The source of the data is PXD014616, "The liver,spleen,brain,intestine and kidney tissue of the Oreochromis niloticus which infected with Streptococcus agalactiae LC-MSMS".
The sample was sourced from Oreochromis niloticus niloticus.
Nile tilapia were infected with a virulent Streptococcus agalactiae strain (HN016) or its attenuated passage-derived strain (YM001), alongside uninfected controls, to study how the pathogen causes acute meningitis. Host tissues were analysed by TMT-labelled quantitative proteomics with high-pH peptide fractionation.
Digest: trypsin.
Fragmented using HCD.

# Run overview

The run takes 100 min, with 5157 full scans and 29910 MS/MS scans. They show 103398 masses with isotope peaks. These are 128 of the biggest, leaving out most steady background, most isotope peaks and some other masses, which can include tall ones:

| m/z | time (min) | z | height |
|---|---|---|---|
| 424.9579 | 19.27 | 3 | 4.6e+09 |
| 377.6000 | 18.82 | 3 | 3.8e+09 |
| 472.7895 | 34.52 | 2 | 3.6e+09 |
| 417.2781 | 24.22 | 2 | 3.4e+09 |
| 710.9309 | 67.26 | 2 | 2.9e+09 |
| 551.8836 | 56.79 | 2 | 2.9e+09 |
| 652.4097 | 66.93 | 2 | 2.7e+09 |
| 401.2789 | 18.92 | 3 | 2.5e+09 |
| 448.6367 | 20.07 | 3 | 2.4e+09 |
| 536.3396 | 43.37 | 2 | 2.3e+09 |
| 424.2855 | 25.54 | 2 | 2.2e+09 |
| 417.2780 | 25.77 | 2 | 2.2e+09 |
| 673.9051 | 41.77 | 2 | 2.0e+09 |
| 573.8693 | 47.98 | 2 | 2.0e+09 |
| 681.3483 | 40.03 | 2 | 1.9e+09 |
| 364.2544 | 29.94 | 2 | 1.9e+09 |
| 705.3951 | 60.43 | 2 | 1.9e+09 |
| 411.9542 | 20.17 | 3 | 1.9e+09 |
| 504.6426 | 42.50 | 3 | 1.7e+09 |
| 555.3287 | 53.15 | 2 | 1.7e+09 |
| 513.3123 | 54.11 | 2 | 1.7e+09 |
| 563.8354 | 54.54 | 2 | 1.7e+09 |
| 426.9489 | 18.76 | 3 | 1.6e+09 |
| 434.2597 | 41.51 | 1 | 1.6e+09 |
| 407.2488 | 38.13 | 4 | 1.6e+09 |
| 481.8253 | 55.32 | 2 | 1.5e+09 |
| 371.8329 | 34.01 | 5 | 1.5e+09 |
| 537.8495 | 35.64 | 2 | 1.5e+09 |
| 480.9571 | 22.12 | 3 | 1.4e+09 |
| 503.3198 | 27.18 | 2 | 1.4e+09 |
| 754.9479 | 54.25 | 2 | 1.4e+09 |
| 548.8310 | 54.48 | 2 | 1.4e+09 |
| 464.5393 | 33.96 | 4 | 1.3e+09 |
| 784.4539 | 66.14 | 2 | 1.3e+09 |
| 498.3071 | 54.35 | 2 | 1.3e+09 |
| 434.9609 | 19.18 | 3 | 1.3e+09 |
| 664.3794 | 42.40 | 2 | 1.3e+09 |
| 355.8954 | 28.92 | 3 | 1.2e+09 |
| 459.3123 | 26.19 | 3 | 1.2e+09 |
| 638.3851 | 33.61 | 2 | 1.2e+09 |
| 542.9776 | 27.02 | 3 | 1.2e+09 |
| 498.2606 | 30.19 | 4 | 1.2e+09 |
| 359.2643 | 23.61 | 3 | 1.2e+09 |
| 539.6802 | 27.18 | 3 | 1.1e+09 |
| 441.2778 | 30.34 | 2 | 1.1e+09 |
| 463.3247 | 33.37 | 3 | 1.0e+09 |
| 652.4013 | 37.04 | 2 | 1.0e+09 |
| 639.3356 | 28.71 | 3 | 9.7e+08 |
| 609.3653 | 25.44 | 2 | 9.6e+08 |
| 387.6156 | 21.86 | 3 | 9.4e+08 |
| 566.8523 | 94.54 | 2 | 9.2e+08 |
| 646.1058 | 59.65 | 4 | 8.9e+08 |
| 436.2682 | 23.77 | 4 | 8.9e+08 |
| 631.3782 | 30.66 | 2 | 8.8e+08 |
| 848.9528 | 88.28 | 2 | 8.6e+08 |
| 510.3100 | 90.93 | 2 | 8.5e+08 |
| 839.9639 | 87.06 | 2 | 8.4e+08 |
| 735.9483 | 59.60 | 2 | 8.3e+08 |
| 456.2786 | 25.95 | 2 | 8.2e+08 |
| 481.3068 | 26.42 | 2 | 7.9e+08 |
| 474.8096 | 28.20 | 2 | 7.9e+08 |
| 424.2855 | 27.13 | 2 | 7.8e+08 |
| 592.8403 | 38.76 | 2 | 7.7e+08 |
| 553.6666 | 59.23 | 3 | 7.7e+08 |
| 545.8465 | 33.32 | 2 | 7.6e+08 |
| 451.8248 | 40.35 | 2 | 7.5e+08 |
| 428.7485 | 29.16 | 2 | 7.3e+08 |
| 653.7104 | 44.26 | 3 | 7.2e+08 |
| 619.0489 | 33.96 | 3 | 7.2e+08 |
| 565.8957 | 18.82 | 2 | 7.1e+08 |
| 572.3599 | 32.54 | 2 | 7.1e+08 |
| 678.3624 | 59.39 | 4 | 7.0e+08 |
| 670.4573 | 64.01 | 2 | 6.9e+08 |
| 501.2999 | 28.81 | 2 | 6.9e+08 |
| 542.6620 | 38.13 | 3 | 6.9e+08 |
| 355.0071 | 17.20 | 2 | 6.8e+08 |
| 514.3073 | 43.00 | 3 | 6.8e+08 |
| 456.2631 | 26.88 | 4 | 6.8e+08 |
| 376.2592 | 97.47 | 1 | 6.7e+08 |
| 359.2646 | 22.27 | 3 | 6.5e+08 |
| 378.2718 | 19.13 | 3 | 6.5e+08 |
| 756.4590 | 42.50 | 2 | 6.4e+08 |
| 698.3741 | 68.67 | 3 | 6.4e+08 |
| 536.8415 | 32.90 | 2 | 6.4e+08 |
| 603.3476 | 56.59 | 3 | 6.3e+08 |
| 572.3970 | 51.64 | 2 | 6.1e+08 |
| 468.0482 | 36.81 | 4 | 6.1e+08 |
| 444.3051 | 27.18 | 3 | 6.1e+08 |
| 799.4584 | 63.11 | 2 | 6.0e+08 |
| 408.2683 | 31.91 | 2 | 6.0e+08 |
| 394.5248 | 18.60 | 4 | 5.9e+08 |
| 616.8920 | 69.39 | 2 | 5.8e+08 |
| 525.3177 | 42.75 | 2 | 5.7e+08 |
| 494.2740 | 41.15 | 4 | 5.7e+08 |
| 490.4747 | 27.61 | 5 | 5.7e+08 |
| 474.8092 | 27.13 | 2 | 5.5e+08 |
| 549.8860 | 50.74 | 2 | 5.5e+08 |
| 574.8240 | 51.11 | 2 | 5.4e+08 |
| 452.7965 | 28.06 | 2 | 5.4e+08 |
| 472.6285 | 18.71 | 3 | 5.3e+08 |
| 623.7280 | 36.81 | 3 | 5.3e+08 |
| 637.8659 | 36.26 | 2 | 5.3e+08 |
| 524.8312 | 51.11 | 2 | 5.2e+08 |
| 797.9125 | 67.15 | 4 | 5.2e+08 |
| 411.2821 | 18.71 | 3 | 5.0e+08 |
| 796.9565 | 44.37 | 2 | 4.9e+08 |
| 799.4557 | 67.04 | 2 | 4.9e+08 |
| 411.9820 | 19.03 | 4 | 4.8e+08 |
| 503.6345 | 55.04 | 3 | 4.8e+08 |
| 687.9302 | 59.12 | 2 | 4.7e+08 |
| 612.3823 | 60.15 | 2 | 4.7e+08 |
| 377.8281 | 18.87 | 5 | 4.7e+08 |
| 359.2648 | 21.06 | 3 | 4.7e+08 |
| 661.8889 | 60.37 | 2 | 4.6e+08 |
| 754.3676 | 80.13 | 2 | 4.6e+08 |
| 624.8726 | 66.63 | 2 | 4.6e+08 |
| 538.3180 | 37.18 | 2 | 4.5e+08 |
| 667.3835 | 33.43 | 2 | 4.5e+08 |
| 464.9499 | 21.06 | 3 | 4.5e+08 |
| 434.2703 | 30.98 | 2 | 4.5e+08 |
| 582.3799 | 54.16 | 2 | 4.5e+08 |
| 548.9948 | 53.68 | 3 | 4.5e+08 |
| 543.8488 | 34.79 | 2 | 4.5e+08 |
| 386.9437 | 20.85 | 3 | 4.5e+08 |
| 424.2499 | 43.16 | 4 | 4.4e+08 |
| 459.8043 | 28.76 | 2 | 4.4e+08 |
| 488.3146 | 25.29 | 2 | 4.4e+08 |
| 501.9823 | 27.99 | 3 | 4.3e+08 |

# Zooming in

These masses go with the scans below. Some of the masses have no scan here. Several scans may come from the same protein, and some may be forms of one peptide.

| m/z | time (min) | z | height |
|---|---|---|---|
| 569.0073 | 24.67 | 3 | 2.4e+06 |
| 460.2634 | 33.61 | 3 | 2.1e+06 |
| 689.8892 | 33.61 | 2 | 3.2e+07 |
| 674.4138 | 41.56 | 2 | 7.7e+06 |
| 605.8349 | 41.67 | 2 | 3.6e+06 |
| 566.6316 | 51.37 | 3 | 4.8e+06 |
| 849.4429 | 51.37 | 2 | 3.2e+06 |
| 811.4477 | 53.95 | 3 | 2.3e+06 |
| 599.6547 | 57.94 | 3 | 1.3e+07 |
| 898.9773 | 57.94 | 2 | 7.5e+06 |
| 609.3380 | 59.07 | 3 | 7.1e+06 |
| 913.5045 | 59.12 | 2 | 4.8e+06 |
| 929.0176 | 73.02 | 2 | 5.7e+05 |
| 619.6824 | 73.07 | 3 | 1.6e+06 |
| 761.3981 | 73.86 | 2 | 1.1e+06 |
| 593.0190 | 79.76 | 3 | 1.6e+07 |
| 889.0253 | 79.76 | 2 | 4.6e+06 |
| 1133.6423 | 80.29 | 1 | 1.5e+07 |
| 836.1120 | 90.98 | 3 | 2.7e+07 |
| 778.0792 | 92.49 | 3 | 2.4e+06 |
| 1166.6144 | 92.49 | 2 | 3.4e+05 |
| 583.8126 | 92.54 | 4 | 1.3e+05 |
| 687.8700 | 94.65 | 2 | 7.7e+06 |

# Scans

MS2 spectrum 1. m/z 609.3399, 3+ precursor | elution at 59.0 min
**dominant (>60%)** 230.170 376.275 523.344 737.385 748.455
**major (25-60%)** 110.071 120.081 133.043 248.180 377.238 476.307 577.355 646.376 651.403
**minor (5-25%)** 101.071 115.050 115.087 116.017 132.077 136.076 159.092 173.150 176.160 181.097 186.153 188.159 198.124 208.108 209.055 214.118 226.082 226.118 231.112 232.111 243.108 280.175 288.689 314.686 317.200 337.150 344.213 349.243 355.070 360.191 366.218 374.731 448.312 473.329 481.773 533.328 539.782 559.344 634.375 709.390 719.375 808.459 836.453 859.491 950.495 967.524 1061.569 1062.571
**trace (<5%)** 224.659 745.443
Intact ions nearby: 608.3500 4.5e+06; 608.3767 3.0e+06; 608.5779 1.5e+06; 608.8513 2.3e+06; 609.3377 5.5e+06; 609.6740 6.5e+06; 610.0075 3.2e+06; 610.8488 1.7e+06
Annotation: 376.275 = y1 +K(+229.16), 523.344 = y2 +F, 651.403 = y3 +Q, 748.455 = y4 +P, 374.731 = y4++, 377.238 = b1 +(+229.16)-F, 476.307 = b2 +V, 577.355 = b3 +T, 737.385 = b4 +C(+57.02), 836.453 = b5 +V, 950.495 = b6 +N, 634.375 = y3-NH3, 366.218 = y4-NH3++, 859.491 = y5-NH3, 559.344 = b3-H2O, 719.375 = b4-H2O, 349.243 = a1, 448.312 = a2, 709.390 = a4, 808.459 = a5, 198.124 = int QP-CO, 214.118 = int VN, 226.118 = int QP, 243.108 = int NQ, 101.071 = imm Q, 120.081 = imm F, 133.043 = imm C(cam), 230.170 = tag ion
Top hit: (+229.16)-FVTC(+57.02)VNQPQFK(+229.16)
Conf.: 99%
From: Eukaryotic translation elongation factor 1 gamma (EEF1G, A0A669B9X7)

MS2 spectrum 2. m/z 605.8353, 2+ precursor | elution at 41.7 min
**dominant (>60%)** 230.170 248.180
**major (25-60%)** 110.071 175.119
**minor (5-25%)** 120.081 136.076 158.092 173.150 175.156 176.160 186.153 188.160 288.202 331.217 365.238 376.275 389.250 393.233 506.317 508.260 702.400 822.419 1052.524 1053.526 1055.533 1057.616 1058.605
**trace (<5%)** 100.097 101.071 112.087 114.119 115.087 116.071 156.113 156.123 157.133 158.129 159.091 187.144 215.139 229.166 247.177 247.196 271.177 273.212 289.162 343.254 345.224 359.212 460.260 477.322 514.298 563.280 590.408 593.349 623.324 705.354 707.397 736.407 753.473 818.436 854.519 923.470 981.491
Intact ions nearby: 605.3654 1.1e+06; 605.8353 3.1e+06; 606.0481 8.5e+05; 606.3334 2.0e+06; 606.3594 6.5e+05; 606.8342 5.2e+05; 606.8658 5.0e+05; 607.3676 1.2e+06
Annotation: 175.119 = y1 +R, 288.202 = y2 +L, 389.250 = y3 +T, 705.354 = y6 +SND, 818.436 = y7 +L, 393.233 = b1 +(+229.16)-Y, 506.317 = b2 +L, 593.349 = b3 +S, 707.397 = b4 +N, 822.419 = b5 +D, 923.470 = b6 +T, 158.092 = y1-NH3, 271.177 = y2-NH3, 365.238 = a1, 112.087 = imm R-NH3, 136.076 = imm Y, 230.170 = tag ion
Top hit: (+229.16)-YLSNDTLR
Conf.: 99%
From: Eukaryotic translation elongation factor 1 gamma (EEF1G, A0A669B9X7)

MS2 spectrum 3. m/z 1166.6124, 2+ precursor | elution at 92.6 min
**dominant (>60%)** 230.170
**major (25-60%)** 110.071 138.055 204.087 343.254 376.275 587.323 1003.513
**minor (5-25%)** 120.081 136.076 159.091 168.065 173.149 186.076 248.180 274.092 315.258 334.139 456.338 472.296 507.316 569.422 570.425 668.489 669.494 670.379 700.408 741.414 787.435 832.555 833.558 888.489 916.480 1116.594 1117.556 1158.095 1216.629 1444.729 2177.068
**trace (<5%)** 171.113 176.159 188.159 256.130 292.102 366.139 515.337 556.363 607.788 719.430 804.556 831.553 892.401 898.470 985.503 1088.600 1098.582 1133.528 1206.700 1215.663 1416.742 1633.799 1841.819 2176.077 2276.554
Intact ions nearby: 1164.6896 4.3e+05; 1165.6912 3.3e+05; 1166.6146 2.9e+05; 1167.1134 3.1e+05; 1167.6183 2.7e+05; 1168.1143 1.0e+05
Annotation: 376.275 = y1 +K(+229.16), 507.316 = y2 +M, 670.379 = y3 +Y, 741.414 = y4 +A, 888.489 = y5 +F, 1117.556 = y7 +ND, 1216.629 = y8 +V, 1416.742 = y10 +SI, 343.254 = b1 +(+229.16)-L, 472.296 = b2 +E, 587.323 = b3 +D, 700.408 = b4 +L, 787.435 = b5 +S, 916.480 = b6 +E, 1003.513 = b7 +S, 1116.594 = b8 +I, 1215.663 = b9 +V, 1444.729 = b11 +ND, 898.470 = b6-H2O, 985.503 = b7-H2O, 1098.582 = b8-H2O, 315.258 = a1, 1088.600 = a8, 1158.095 = parent-NH3++, 334.139 = int DFA, 120.081 = imm F, 136.076 = imm Y, 230.170 = tag ion
Top hit: (+229.16)-LEDLSESIVNDFAYMK(+229.16)
Conf.: 99%
From: Transmembrane p24 trafficking protein 10 (TMED10, I3KDK3)

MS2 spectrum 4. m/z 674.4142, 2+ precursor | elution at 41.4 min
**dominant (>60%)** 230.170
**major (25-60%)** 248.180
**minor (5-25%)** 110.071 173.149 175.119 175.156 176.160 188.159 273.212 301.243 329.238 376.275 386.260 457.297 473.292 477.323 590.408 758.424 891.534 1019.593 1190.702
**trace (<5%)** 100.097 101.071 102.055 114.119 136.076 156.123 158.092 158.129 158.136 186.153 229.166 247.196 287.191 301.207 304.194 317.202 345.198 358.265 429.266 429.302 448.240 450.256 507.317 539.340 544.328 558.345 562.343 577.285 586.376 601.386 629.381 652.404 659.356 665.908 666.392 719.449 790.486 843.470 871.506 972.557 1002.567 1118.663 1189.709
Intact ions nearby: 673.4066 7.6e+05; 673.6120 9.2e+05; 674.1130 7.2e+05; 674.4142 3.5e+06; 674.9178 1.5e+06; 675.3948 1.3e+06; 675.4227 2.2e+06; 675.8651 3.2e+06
Annotation: 376.275 = y1 +K(+229.16), 477.323 = y2 +T, 590.408 = y3 +L, 719.449 = y4 +E, 790.486 = y5 +A, 891.534 = y6 +T, 1019.593 = y7 +Q, 329.238 = b1 +(+229.16)-V, 457.297 = b2 +Q, 558.345 = b3 +T, 629.381 = b4 +A, 758.424 = b5 +E, 871.506 = b6 +L, 972.557 = b7 +T, 358.265 = y1-H2O, 1002.567 = y7-NH3, 301.243 = a1, 429.302 = a2, 601.386 = a4, 665.908 = parent-NH3++, 101.071 = imm Q, 102.055 = imm E, 230.170 = tag ion
Top hit: (+229.16)-VQTAELTK(+229.16)
Conf.: 99%
From: Glia maturation factor (gmfg, I3K5W5)

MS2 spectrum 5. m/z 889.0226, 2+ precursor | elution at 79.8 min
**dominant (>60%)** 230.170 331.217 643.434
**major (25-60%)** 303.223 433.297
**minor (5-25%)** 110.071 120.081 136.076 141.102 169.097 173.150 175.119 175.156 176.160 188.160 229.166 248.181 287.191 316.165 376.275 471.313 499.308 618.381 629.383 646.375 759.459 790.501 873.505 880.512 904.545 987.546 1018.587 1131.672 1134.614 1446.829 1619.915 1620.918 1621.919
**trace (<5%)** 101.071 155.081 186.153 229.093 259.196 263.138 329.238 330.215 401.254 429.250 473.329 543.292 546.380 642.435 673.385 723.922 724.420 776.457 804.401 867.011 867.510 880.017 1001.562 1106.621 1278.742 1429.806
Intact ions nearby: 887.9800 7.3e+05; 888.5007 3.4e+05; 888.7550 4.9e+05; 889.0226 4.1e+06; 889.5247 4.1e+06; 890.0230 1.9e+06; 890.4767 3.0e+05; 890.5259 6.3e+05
Annotation: 376.275 = y1 +K(+229.16), 433.297 = y2 +G, 546.380 = y3 +L, 643.434 = y4 +P, 790.501 = y5 +F, 904.545 = y6 +N, 1018.587 = y7 +N, 1131.672 = y8 +L, 1278.742 = y9 +F, 1446.829 = y11 +PA, 723.922 = y11++, 331.217 = b1 +(+229.16)-T, 499.308 = b3 +PA, 646.375 = b4 +F, 759.459 = b5 +L, 873.505 = b6 +N, 987.546 = b7 +N, 1134.614 = b8 +F, 1001.562 = y7-NH3, 1429.806 = y11-NH3, 303.223 = a1, 471.313 = a3, 618.381 = a4, 1106.621 = a8, 880.017 = parent-H2O++, 880.512 = parent-NH3++, 141.102 = int PA-CO, 169.097 = int PA, 229.093 = int NN, 316.165 = int PAF, 429.250 = int PAFL, 543.292 = int PAFLN, 120.081 = imm F, 230.170 = tag ion, 724.420 = y11++ isotope
Top hit: (+229.16)-TPAFLNNFPLGK(+229.16)
Conf.: 99%
From: Eukaryotic translation elongation factor 1 gamma (EEF1G, A0A669B9X7)

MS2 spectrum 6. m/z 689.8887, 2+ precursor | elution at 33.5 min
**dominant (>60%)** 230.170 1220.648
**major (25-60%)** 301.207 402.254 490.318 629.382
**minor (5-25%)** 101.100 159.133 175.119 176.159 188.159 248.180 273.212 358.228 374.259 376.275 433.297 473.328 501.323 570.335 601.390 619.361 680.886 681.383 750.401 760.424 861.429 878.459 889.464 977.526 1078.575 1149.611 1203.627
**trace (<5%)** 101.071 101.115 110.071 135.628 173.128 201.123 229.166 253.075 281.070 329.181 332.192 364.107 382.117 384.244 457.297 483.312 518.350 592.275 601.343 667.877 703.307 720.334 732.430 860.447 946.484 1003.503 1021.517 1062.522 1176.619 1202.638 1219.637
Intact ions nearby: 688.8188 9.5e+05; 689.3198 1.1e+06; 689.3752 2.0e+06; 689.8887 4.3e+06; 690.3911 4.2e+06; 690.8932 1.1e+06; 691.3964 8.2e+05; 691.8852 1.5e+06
Annotation: 376.275 = y1 +K(+229.16), 433.297 = y2 +G, 490.318 = y3 +G, 619.361 = y4 +E, 750.401 = y5 +M, 878.459 = y6 +Q, 977.526 = y7 +V, 1078.575 = y8 +T, 301.207 = b1 +(+229.16)-A, 402.254 = b2 +T, 501.323 = b3 +V, 629.382 = b4 +Q, 760.424 = b5 +M, 889.464 = b6 +E, 946.484 = b7 +G, 1003.503 = b8 +G, 860.447 = y6-H2O, 861.429 = y6-NH3, 384.244 = b2-H2O, 483.312 = b3-H2O, 273.212 = a1, 374.259 = a2, 473.328 = a3, 601.390 = a4, 732.430 = a5, 680.886 = parent-H2O++, 681.383 = parent-NH3++, 173.128 = int TV-CO, 201.123 = int TV, 329.181 = int TVQ, 101.071 = imm Q, 230.170 = tag ion
Top hit: (+229.16)-ATVQMEGGK(+229.16)
Conf.: 99%
From: Fatty acid-binding protein, liver-type (FABP6, I3JR85)

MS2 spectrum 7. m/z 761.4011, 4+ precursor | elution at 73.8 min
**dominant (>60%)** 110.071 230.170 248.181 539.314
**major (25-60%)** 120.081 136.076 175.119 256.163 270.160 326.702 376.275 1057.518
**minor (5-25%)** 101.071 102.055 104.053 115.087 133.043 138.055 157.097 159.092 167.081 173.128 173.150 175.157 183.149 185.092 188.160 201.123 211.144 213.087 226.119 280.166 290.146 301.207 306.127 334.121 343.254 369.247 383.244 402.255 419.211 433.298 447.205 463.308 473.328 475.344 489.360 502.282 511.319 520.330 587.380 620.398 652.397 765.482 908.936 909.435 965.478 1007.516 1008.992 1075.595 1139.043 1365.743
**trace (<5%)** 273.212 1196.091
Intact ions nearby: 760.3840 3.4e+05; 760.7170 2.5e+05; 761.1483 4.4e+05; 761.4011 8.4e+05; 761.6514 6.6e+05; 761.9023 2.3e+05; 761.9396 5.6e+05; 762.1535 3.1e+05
Annotation: 175.119 = y1 +R, 502.282 = y4 +PVM, 908.936 = y14++, 965.478 = y15++ +L, 1008.992 = y16++ +S, 1057.518 = y17++ +P, 1139.043 = y18++ +Y, 301.207 = b1 +(+229.16)-A, 402.255 = b2 +T, 539.314 = b3 +H, 270.160 = b3++, 652.397 = b4 +I, 326.702 = b4++, 765.482 = b5 +I, 383.244 = b5++, 273.212 = a1, 511.319 = a3, 157.097 = int PS-CO, 167.081 = int PS-H2O, 173.128 = int SL-CO, 185.092 = int PS, 201.123 = int SL, 101.071 = imm Q, 102.055 = imm E, 104.053 = imm M, 110.071 = imm H, 136.076 = imm Y, 159.092 = imm W, 230.170 = tag ion, 909.435 = y14++ isotope
Top hit: (+229.16)-ATHIIYPSLSQQEEEEWLRPVMR as its M+1 isotope
Conf.: 99%
From: SWI/SNF related, matrix associated, actin dependent regulator of chromatin subfamily c member 2 (smarcc1a, A0A669D3H6)

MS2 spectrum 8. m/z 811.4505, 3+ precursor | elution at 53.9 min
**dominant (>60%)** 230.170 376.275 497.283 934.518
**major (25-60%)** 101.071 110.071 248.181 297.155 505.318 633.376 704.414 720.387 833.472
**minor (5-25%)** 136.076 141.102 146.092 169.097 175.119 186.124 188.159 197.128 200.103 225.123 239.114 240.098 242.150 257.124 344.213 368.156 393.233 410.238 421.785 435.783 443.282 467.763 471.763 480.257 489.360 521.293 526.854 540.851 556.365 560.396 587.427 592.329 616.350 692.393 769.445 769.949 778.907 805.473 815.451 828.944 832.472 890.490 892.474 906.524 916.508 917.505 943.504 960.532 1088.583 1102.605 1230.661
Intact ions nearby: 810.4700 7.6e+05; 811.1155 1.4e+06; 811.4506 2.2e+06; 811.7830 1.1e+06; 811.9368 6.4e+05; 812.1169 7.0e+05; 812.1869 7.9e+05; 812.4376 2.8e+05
Annotation: 376.275 = y1 +K(+229.16), 505.318 = y2 +E, 633.376 = y3 +Q, 704.414 = y4 +A, 832.472 = y5 +Q, 960.532 = y6 +Q, 1088.583 = y7 +Q, 393.233 = b1 +(+229.16)-Y, 521.293 = b2 +Q, 592.329 = b3 +A, 720.387 = b4 +Q, 833.472 = b5 +L, 934.518 = b6 +T, 1102.605 = b8 +PA, 1230.661 = b9 +Q, 616.350 = y3-NH3, 943.504 = y6-NH3, 471.763 = y6-H2O++, 916.508 = b6-H2O, 692.393 = a4, 805.473 = a5, 906.524 = a6, 141.102 = int PA-CO, 169.097 = int PA, 200.103 = int QA, 242.150 = int QL, 257.124 = int QQ, 297.155 = int PAQ, 410.238 = int PAQL, 101.071 = imm Q, 136.076 = imm Y, 230.170 = tag ion, 917.505 = b6-H2O isotope
Top hit: (+229.16)-YQAQLTPAQLQQQAQEK(+229.16) as its M+1 isotope
Conf.: 99%
From: Transcription factor A, mitochondrial (TFAM, A0A669BW65)

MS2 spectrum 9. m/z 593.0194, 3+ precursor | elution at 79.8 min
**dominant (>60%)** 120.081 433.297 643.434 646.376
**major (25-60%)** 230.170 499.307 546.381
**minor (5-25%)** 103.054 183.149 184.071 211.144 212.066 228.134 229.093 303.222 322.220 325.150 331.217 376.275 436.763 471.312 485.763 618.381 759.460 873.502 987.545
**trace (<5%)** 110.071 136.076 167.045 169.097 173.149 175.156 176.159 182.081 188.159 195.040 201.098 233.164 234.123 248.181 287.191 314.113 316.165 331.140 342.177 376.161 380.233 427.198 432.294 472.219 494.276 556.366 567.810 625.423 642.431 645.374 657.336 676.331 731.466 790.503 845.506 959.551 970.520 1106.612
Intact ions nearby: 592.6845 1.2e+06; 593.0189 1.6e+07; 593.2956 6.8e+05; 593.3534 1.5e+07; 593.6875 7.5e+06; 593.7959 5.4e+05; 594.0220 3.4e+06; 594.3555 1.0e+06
Same neutral mass as scan 5, at another charge and at about the same time. Recurring here: scan 5's b5, b6, b7, y1, y2, y3, y4 and y5.
Annotation: 376.275 = y1 +K(+229.16), 433.297 = y2 +G, 546.381 = y3 +L, 643.434 = y4 +P, 322.220 = y4++, 790.503 = y5 +F, 331.217 = b1 +(+229.16)-T, 499.307 = b3 +PA, 646.376 = b4 +F, 759.460 = b5 +L, 873.502 = b6 +N, 987.545 = b7 +N, 625.423 = y4-H2O, 970.520 = b7-NH3, 303.222 = a1, 471.312 = a3, 618.381 = a4, 731.466 = a5, 845.506 = a6, 959.551 = a7, 169.097 = int PA, 183.149 = int PL-CO, 201.098 = int NN-CO, 211.144 = int PL, 228.134 = int LN, 229.093 = int NN, 316.165 = int PAF, 342.177 = int LNN, 376.161 = int NNF, 657.336 = int PAFLNN, 120.081 = imm F, 230.170 = tag ion
Top hit: (+229.16)-TPAFLNNFPLGK(+229.16)
Conf.: 99%
From: Eukaryotic translation elongation factor 1 gamma (EEF1G, A0A669B9X7)

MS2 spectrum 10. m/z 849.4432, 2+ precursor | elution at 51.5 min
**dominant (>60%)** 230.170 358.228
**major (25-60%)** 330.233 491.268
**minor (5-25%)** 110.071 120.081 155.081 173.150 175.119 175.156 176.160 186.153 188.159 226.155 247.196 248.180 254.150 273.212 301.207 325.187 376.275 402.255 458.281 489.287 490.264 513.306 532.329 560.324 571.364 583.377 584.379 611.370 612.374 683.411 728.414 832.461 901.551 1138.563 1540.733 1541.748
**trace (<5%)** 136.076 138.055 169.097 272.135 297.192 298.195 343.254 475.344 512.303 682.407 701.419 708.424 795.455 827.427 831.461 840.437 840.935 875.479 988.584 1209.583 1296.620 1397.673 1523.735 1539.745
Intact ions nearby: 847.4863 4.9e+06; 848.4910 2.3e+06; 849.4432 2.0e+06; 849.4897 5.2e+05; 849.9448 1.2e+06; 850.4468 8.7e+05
Annotation: 175.119 = y1 +R, 1138.563 = y10, 1296.620 = y12 +SA, 1397.673 = y13 +T, 301.207 = b1 +(+229.16)-A, 402.255 = b2 +T, 489.287 = b3 +S, 560.324 = b4 +A, 728.414 = b6 +PA, 875.479 = b7 +F, 272.135 = y2-NH3, 273.212 = a1, 532.329 = a4, 840.437 = parent-H2O++, 840.935 = parent-NH3++, 120.081 = imm F, 230.170 = tag ion
Top hit: (+229.16)-ATSAPAFTFGQTNR
Conf.: 99%
From: Eukaryotic translation elongation factor 1 gamma (EEF1G, A0A669B9X7)

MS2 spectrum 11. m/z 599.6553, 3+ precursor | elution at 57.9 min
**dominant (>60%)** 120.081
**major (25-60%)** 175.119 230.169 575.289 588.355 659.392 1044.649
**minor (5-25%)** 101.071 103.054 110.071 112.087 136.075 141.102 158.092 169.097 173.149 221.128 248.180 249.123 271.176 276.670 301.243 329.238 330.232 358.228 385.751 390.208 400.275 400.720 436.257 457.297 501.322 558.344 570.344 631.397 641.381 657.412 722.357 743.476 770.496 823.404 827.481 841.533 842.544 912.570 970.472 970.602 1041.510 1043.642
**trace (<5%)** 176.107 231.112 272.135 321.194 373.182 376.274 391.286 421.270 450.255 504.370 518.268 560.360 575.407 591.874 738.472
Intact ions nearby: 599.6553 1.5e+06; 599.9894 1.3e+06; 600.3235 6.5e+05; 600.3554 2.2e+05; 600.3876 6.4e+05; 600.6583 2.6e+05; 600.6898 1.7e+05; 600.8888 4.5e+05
Against scan 10, the neutral mass is about 99.07 Da heavier. Shared peaks include scan 10's y1. Shifted by that mass: scan 10's b1 to 400.275 (b2 here), b2 to 501.322 (b3 here), b3 to 588.355 (b4 here), b4 to 659.392 (b5 here), b6 to 827.481 (b7 here).
Annotation: 175.119 = y1 +R, 390.208 = y3 +TN, 518.268 = y4 +Q, 575.289 = y5 +G, 722.357 = y6 +F, 823.404 = y7 +T, 970.472 = y8 +F, 1041.510 = y9 +A, 329.238 = b1 +(+229.16)-V, 400.275 = b2 +A, 501.322 = b3 +T, 588.355 = b4 +S, 659.392 = b5 +A, 827.481 = b7 +PA, 158.092 = y1-NH3, 272.135 = y2-NH3, 373.182 = y3-NH3, 570.344 = b4-H2O, 641.381 = b5-H2O, 301.243 = a1, 560.360 = a4, 631.397 = a5, 141.102 = int AP-CO, 169.097 = int AP, 221.128 = int FT-CO, 231.112 = int FT-H2O, 249.123 = int FT, 101.071 = imm Q, 112.087 = imm R-NH3, 120.081 = imm F, 230.169 = tag ion
Top hit: (+229.16)-VATSAPAFTFGQTNR
Conf.: 99%
From: Eukaryotic translation elongation factor 1 gamma (EEF1G, A0A669B9X7)
Probable co-eluting peptide: (+229.16)-QVTVLAALR (2+, m/z 600.39): 457.297 = b2, 558.344 = b3, 657.412 = b4, 743.476 = y7, 770.496 = b5, 841.533 = b6, 842.544 = y8, 912.570 = b7

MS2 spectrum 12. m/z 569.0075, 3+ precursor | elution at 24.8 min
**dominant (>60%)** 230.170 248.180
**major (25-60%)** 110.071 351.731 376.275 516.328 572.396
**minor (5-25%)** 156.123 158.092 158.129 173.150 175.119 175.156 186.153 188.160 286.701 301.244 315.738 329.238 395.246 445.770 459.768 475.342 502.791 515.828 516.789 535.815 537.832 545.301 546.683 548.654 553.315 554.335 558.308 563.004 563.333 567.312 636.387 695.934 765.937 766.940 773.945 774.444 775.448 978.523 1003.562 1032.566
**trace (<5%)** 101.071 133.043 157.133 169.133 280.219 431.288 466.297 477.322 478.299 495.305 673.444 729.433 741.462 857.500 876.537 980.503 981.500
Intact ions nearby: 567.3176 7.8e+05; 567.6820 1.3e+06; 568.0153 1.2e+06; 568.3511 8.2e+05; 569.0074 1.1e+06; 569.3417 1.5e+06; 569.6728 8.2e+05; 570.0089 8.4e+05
Annotation: 376.275 = y1 +K(+229.16), 475.342 = y2 +V, 572.396 = y3 +P, 286.701 = y3++, 673.444 = y4 +T, 1003.562 = y7 +SEN, 351.731 = b2++ +(+229.16)-K(+229.16)D, 395.246 = b3++ +S, 459.768 = b4++ +E, 1032.566 = b5 +N, 516.789 = b5++, 567.312 = b6++ +T, 558.308 = b6-H2O++, 563.004 = parent-H2O+++, 563.333 = parent-NH3+++, 230.170 = tag ion
Top hit: (+229.16)-K(+229.16)DSENTPVK(+229.16)
Conf.: 99%
From: SWI/SNF related, matrix associated, actin dependent regulator of chromatin subfamily c member 2 (smarcc1a, A0A669D3H6)

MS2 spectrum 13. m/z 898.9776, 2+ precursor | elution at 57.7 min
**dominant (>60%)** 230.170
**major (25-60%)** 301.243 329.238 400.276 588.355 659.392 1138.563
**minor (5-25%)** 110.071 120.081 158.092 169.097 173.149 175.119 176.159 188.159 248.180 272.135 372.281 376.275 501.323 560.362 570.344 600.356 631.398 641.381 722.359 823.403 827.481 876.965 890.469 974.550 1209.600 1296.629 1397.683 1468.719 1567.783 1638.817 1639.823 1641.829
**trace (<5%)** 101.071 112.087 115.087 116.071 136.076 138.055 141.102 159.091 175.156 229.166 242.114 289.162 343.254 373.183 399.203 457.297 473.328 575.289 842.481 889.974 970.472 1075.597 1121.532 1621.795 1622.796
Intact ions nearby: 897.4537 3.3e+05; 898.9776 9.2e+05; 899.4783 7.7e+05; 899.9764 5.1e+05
The same neutral mass as scan 11, in a different charge state and at about the same time. The peaks in common include that scan's b4, b5, b7, y1, y5, y6, y7 and y8.
Annotation: 175.119 = y1 +R, 289.162 = y2 +N, 575.289 = y5 +GQT, 722.359 = y6 +F, 823.403 = y7 +T, 970.472 = y8 +F, 1138.563 = y10 +PA, 1209.600 = y11 +A, 1296.629 = y12 +S, 1397.683 = y13 +T, 1468.719 = y14 +A, 329.238 = b1 +(+229.16)-V, 400.276 = b2 +A, 501.323 = b3 +T, 588.355 = b4 +S, 659.392 = b5 +A, 827.481 = b7 +PA, 974.550 = b8 +F, 1075.597 = b9 +T, 158.092 = y1-NH3, 272.135 = y2-NH3, 373.183 = y3-NH3, 1121.532 = y10-NH3, 570.344 = b4-H2O, 641.381 = b5-H2O, 301.243 = a1, 372.281 = a2, 473.328 = a3, 560.362 = a4, 631.398 = a5, 889.974 = parent-H2O++, 890.469 = parent-NH3++, 141.102 = int AP-CO, 169.097 = int AP, 101.071 = imm Q, 112.087 = imm R-NH3, 120.081 = imm F, 230.170 = tag ion
Top hit: (+229.16)-VATSAPAFTFGQTNR
Conf.: 99%
From: Eukaryotic translation elongation factor 1 gamma (EEF1G, A0A669B9X7)

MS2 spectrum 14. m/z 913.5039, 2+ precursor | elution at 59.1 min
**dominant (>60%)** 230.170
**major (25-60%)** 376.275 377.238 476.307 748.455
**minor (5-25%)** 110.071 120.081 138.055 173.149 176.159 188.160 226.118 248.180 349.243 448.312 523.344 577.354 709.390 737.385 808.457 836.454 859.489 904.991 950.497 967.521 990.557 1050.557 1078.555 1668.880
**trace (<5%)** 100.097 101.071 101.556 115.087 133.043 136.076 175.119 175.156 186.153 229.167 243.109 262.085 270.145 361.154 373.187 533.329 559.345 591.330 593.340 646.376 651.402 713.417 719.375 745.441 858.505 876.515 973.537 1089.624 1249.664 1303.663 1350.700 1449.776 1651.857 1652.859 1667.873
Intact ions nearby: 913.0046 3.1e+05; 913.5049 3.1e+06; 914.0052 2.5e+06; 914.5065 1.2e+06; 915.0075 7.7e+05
Same neutral mass as scan 1, in a different charge state and at about the same time. Recurring here: scan 1's b3, b4, b5, b6, y1, y2, y3 and y4.
Annotation: 376.275 = y1 +K(+229.16), 523.344 = y2 +F, 651.402 = y3 +Q, 748.455 = y4 +P, 876.515 = y5 +Q, 990.557 = y6 +N, 1089.624 = y7 +V, 1249.664 = y8 +C(+57.02), 1350.700 = y9 +T, 1449.776 = y10 +V, 377.238 = b1 +(+229.16)-F, 476.307 = b2 +V, 577.354 = b3 +T, 737.385 = b4 +C(+57.02), 836.454 = b5 +V, 950.497 = b6 +N, 1078.555 = b7 +Q, 1303.663 = b9 +PQ, 859.489 = y5-NH3, 973.537 = y6-NH3, 559.345 = b3-H2O, 719.375 = b4-H2O, 349.243 = a1, 448.312 = a2, 709.390 = a4, 808.457 = a5, 1050.557 = a7, 904.991 = parent-NH3++, 226.118 = int QP, 243.109 = int NQ, 262.085 = int TC(+57.02), 361.154 = int VTC(+57.02), 373.187 = int PQF, 101.071 = imm Q, 120.081 = imm F, 133.043 = imm C(cam), 230.170 = tag ion
Top hit: (+229.16)-FVTC(+57.02)VNQPQFK(+229.16)
Conf.: 99%
From: Eukaryotic translation elongation factor 1 gamma (EEF1G, A0A669B9X7)

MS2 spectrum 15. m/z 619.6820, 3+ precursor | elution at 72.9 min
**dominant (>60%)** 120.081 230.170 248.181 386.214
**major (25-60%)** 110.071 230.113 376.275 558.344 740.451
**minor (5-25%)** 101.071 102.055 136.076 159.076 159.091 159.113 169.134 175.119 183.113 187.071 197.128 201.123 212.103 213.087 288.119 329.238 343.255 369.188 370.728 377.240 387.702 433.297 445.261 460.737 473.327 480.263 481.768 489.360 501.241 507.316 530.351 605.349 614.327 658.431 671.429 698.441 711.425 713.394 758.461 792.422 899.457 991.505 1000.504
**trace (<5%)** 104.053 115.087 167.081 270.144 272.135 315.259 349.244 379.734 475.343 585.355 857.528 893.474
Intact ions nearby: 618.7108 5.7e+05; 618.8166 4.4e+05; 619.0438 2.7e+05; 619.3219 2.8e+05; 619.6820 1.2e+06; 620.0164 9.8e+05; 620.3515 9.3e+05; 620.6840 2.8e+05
Annotation: 175.119 = y1 +R, 386.214 = y3 +PN, 501.241 = y4 +D, 614.327 = y5 +I, 713.394 = y6 +V, 899.457 = y8 +GE, 1000.504 = y9 +T, 445.261 = b3 +(+229.16)-GGT, 558.344 = b4 +L, 671.429 = b5 +L, 758.461 = b6 +S, 857.528 = b7 +V, 272.135 = y2-NH3, 369.188 = y3-NH3, 740.451 = b6-H2O, 530.351 = a4, 288.119 = int TGE, 102.055 = imm E, 230.170 = tag ion
Top hit: (+229.16)-GGTLLSVTGEVIDPNR
Conf.: 99%
From: Cleavage stimulation factor, 3' pre-RNA, subunit 2 (CSTF2, I3J355)

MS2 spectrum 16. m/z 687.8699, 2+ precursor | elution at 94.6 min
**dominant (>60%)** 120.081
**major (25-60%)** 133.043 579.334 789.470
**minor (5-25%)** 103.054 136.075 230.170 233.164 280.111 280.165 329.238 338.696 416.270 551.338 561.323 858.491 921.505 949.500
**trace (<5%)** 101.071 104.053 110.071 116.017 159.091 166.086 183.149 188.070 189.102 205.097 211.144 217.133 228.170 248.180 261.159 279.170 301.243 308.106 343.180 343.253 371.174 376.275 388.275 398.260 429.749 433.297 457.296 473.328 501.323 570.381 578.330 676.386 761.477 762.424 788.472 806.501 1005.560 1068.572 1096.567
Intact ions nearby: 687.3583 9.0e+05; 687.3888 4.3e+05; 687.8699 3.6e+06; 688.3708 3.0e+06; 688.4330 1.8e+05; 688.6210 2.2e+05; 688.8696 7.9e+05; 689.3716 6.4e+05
Annotation: 166.086 = y1 +F, 279.170 = y2 +I, 329.238 = b1 +(+229.16)-V, 416.270 = b2 +S, 579.334 = b3 +Y, 676.386 = b4 +P, 789.470 = b5 +L, 949.500 = b6 +C(+57.02), 1096.567 = b7 +F, 261.159 = y2-H2O, 398.260 = b2-H2O, 561.323 = b3-H2O, 301.243 = a1, 388.275 = a2, 551.338 = a3, 761.477 = a5, 921.505 = a6, 1068.572 = a7, 183.149 = int PL-CO, 211.144 = int PL, 280.111 = int C(+57.02)F-CO, 308.106 = int C(+57.02)F, 371.174 = int PLC(+57.02), 120.081 = imm F, 133.043 = imm C(cam), 136.075 = imm Y, 230.170 = tag ion
Top hit: (+229.16)-VSYPLC(+57.02)FIF
Conf.: 99%
From: Glia maturation factor (gmfg, I3K5W5)

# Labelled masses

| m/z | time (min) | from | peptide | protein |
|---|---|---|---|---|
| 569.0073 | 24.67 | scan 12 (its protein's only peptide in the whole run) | (+229.16)-K(+229.16)DSENTPVK(+229.16) | smarcc1a (rests on one peptide) |
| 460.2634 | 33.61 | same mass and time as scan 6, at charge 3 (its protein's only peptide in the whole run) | (+229.16)-ATVQMEGGK(+229.16) | FABP6 (rests on one peptide) |
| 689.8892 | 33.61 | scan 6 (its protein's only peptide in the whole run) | (+229.16)-ATVQMEGGK(+229.16) | FABP6 (rests on one peptide) |
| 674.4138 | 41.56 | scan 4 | (+229.16)-VQTAELTK(+229.16) | gmfg |
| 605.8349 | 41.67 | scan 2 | (+229.16)-YLSNDTLR | EEF1G |
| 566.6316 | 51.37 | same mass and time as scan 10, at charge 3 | (+229.16)-ATSAPAFTFGQTNR | EEF1G |
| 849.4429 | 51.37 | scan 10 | (+229.16)-ATSAPAFTFGQTNR | EEF1G |
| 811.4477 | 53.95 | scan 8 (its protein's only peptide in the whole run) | (+229.16)-YQAQLTPAQLQQQAQEK(+229.16) as its M+1 isotope | TFAM (rests on one peptide) |
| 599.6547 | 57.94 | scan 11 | (+229.16)-VATSAPAFTFGQTNR | EEF1G |
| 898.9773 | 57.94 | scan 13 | (+229.16)-VATSAPAFTFGQTNR | EEF1G |
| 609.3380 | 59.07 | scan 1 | (+229.16)-FVTC(+57.02)VNQPQFK(+229.16) | EEF1G |
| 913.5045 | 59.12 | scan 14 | (+229.16)-FVTC(+57.02)VNQPQFK(+229.16) | EEF1G |
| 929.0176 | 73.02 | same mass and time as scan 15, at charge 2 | (+229.16)-GGTLLSVTGEVIDPNR | CSTF2 |
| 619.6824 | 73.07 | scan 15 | (+229.16)-GGTLLSVTGEVIDPNR | CSTF2 |
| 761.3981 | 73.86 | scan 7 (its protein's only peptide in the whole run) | (+229.16)-ATHIIYPSLSQQEEEEWLRPVMR as its M+1 isotope | smarcc1a (rests on one peptide) |
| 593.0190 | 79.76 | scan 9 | (+229.16)-TPAFLNNFPLGK(+229.16) | EEF1G |
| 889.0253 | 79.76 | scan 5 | (+229.16)-TPAFLNNFPLGK(+229.16) | EEF1G |
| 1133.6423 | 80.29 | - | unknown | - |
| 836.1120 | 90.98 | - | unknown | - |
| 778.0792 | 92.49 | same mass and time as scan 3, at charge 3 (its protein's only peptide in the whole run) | (+229.16)-LEDLSESIVNDFAYMK(+229.16) | TMED10 (rests on one peptide) |
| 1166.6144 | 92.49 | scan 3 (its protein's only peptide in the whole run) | (+229.16)-LEDLSESIVNDFAYMK(+229.16) | TMED10 (rests on one peptide) |
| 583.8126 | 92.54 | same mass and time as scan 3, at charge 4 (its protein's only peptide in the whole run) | (+229.16)-LEDLSESIVNDFAYMK(+229.16) | TMED10 (rests on one peptide) |
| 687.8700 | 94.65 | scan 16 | (+229.16)-VSYPLC(+57.02)FIF | gmfg |

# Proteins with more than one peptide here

- Scans 1, 2, 5, 9, 10, 11, 13 and 14: 5 peptides of Eukaryotic translation elongation factor 1 gamma (EEF1G, A0A669B9X7). These scans cover residues 40-66, 87-94 and 200-210 of its 450 residues.
- Scans 4 and 16: 2 peptides of Glia maturation factor (gmfg, I3K5W5). These scans cover residues 75-83 and 105-112 of its 135 residues.
- Scans 7 and 12: 2 peptides of SWI/SNF related, matrix associated, actin dependent regulator of chromatin subfamily c member 2 (smarcc1a, A0A669D3H6). These scans cover residues 199-221 and 391-399 of its 1138 residues.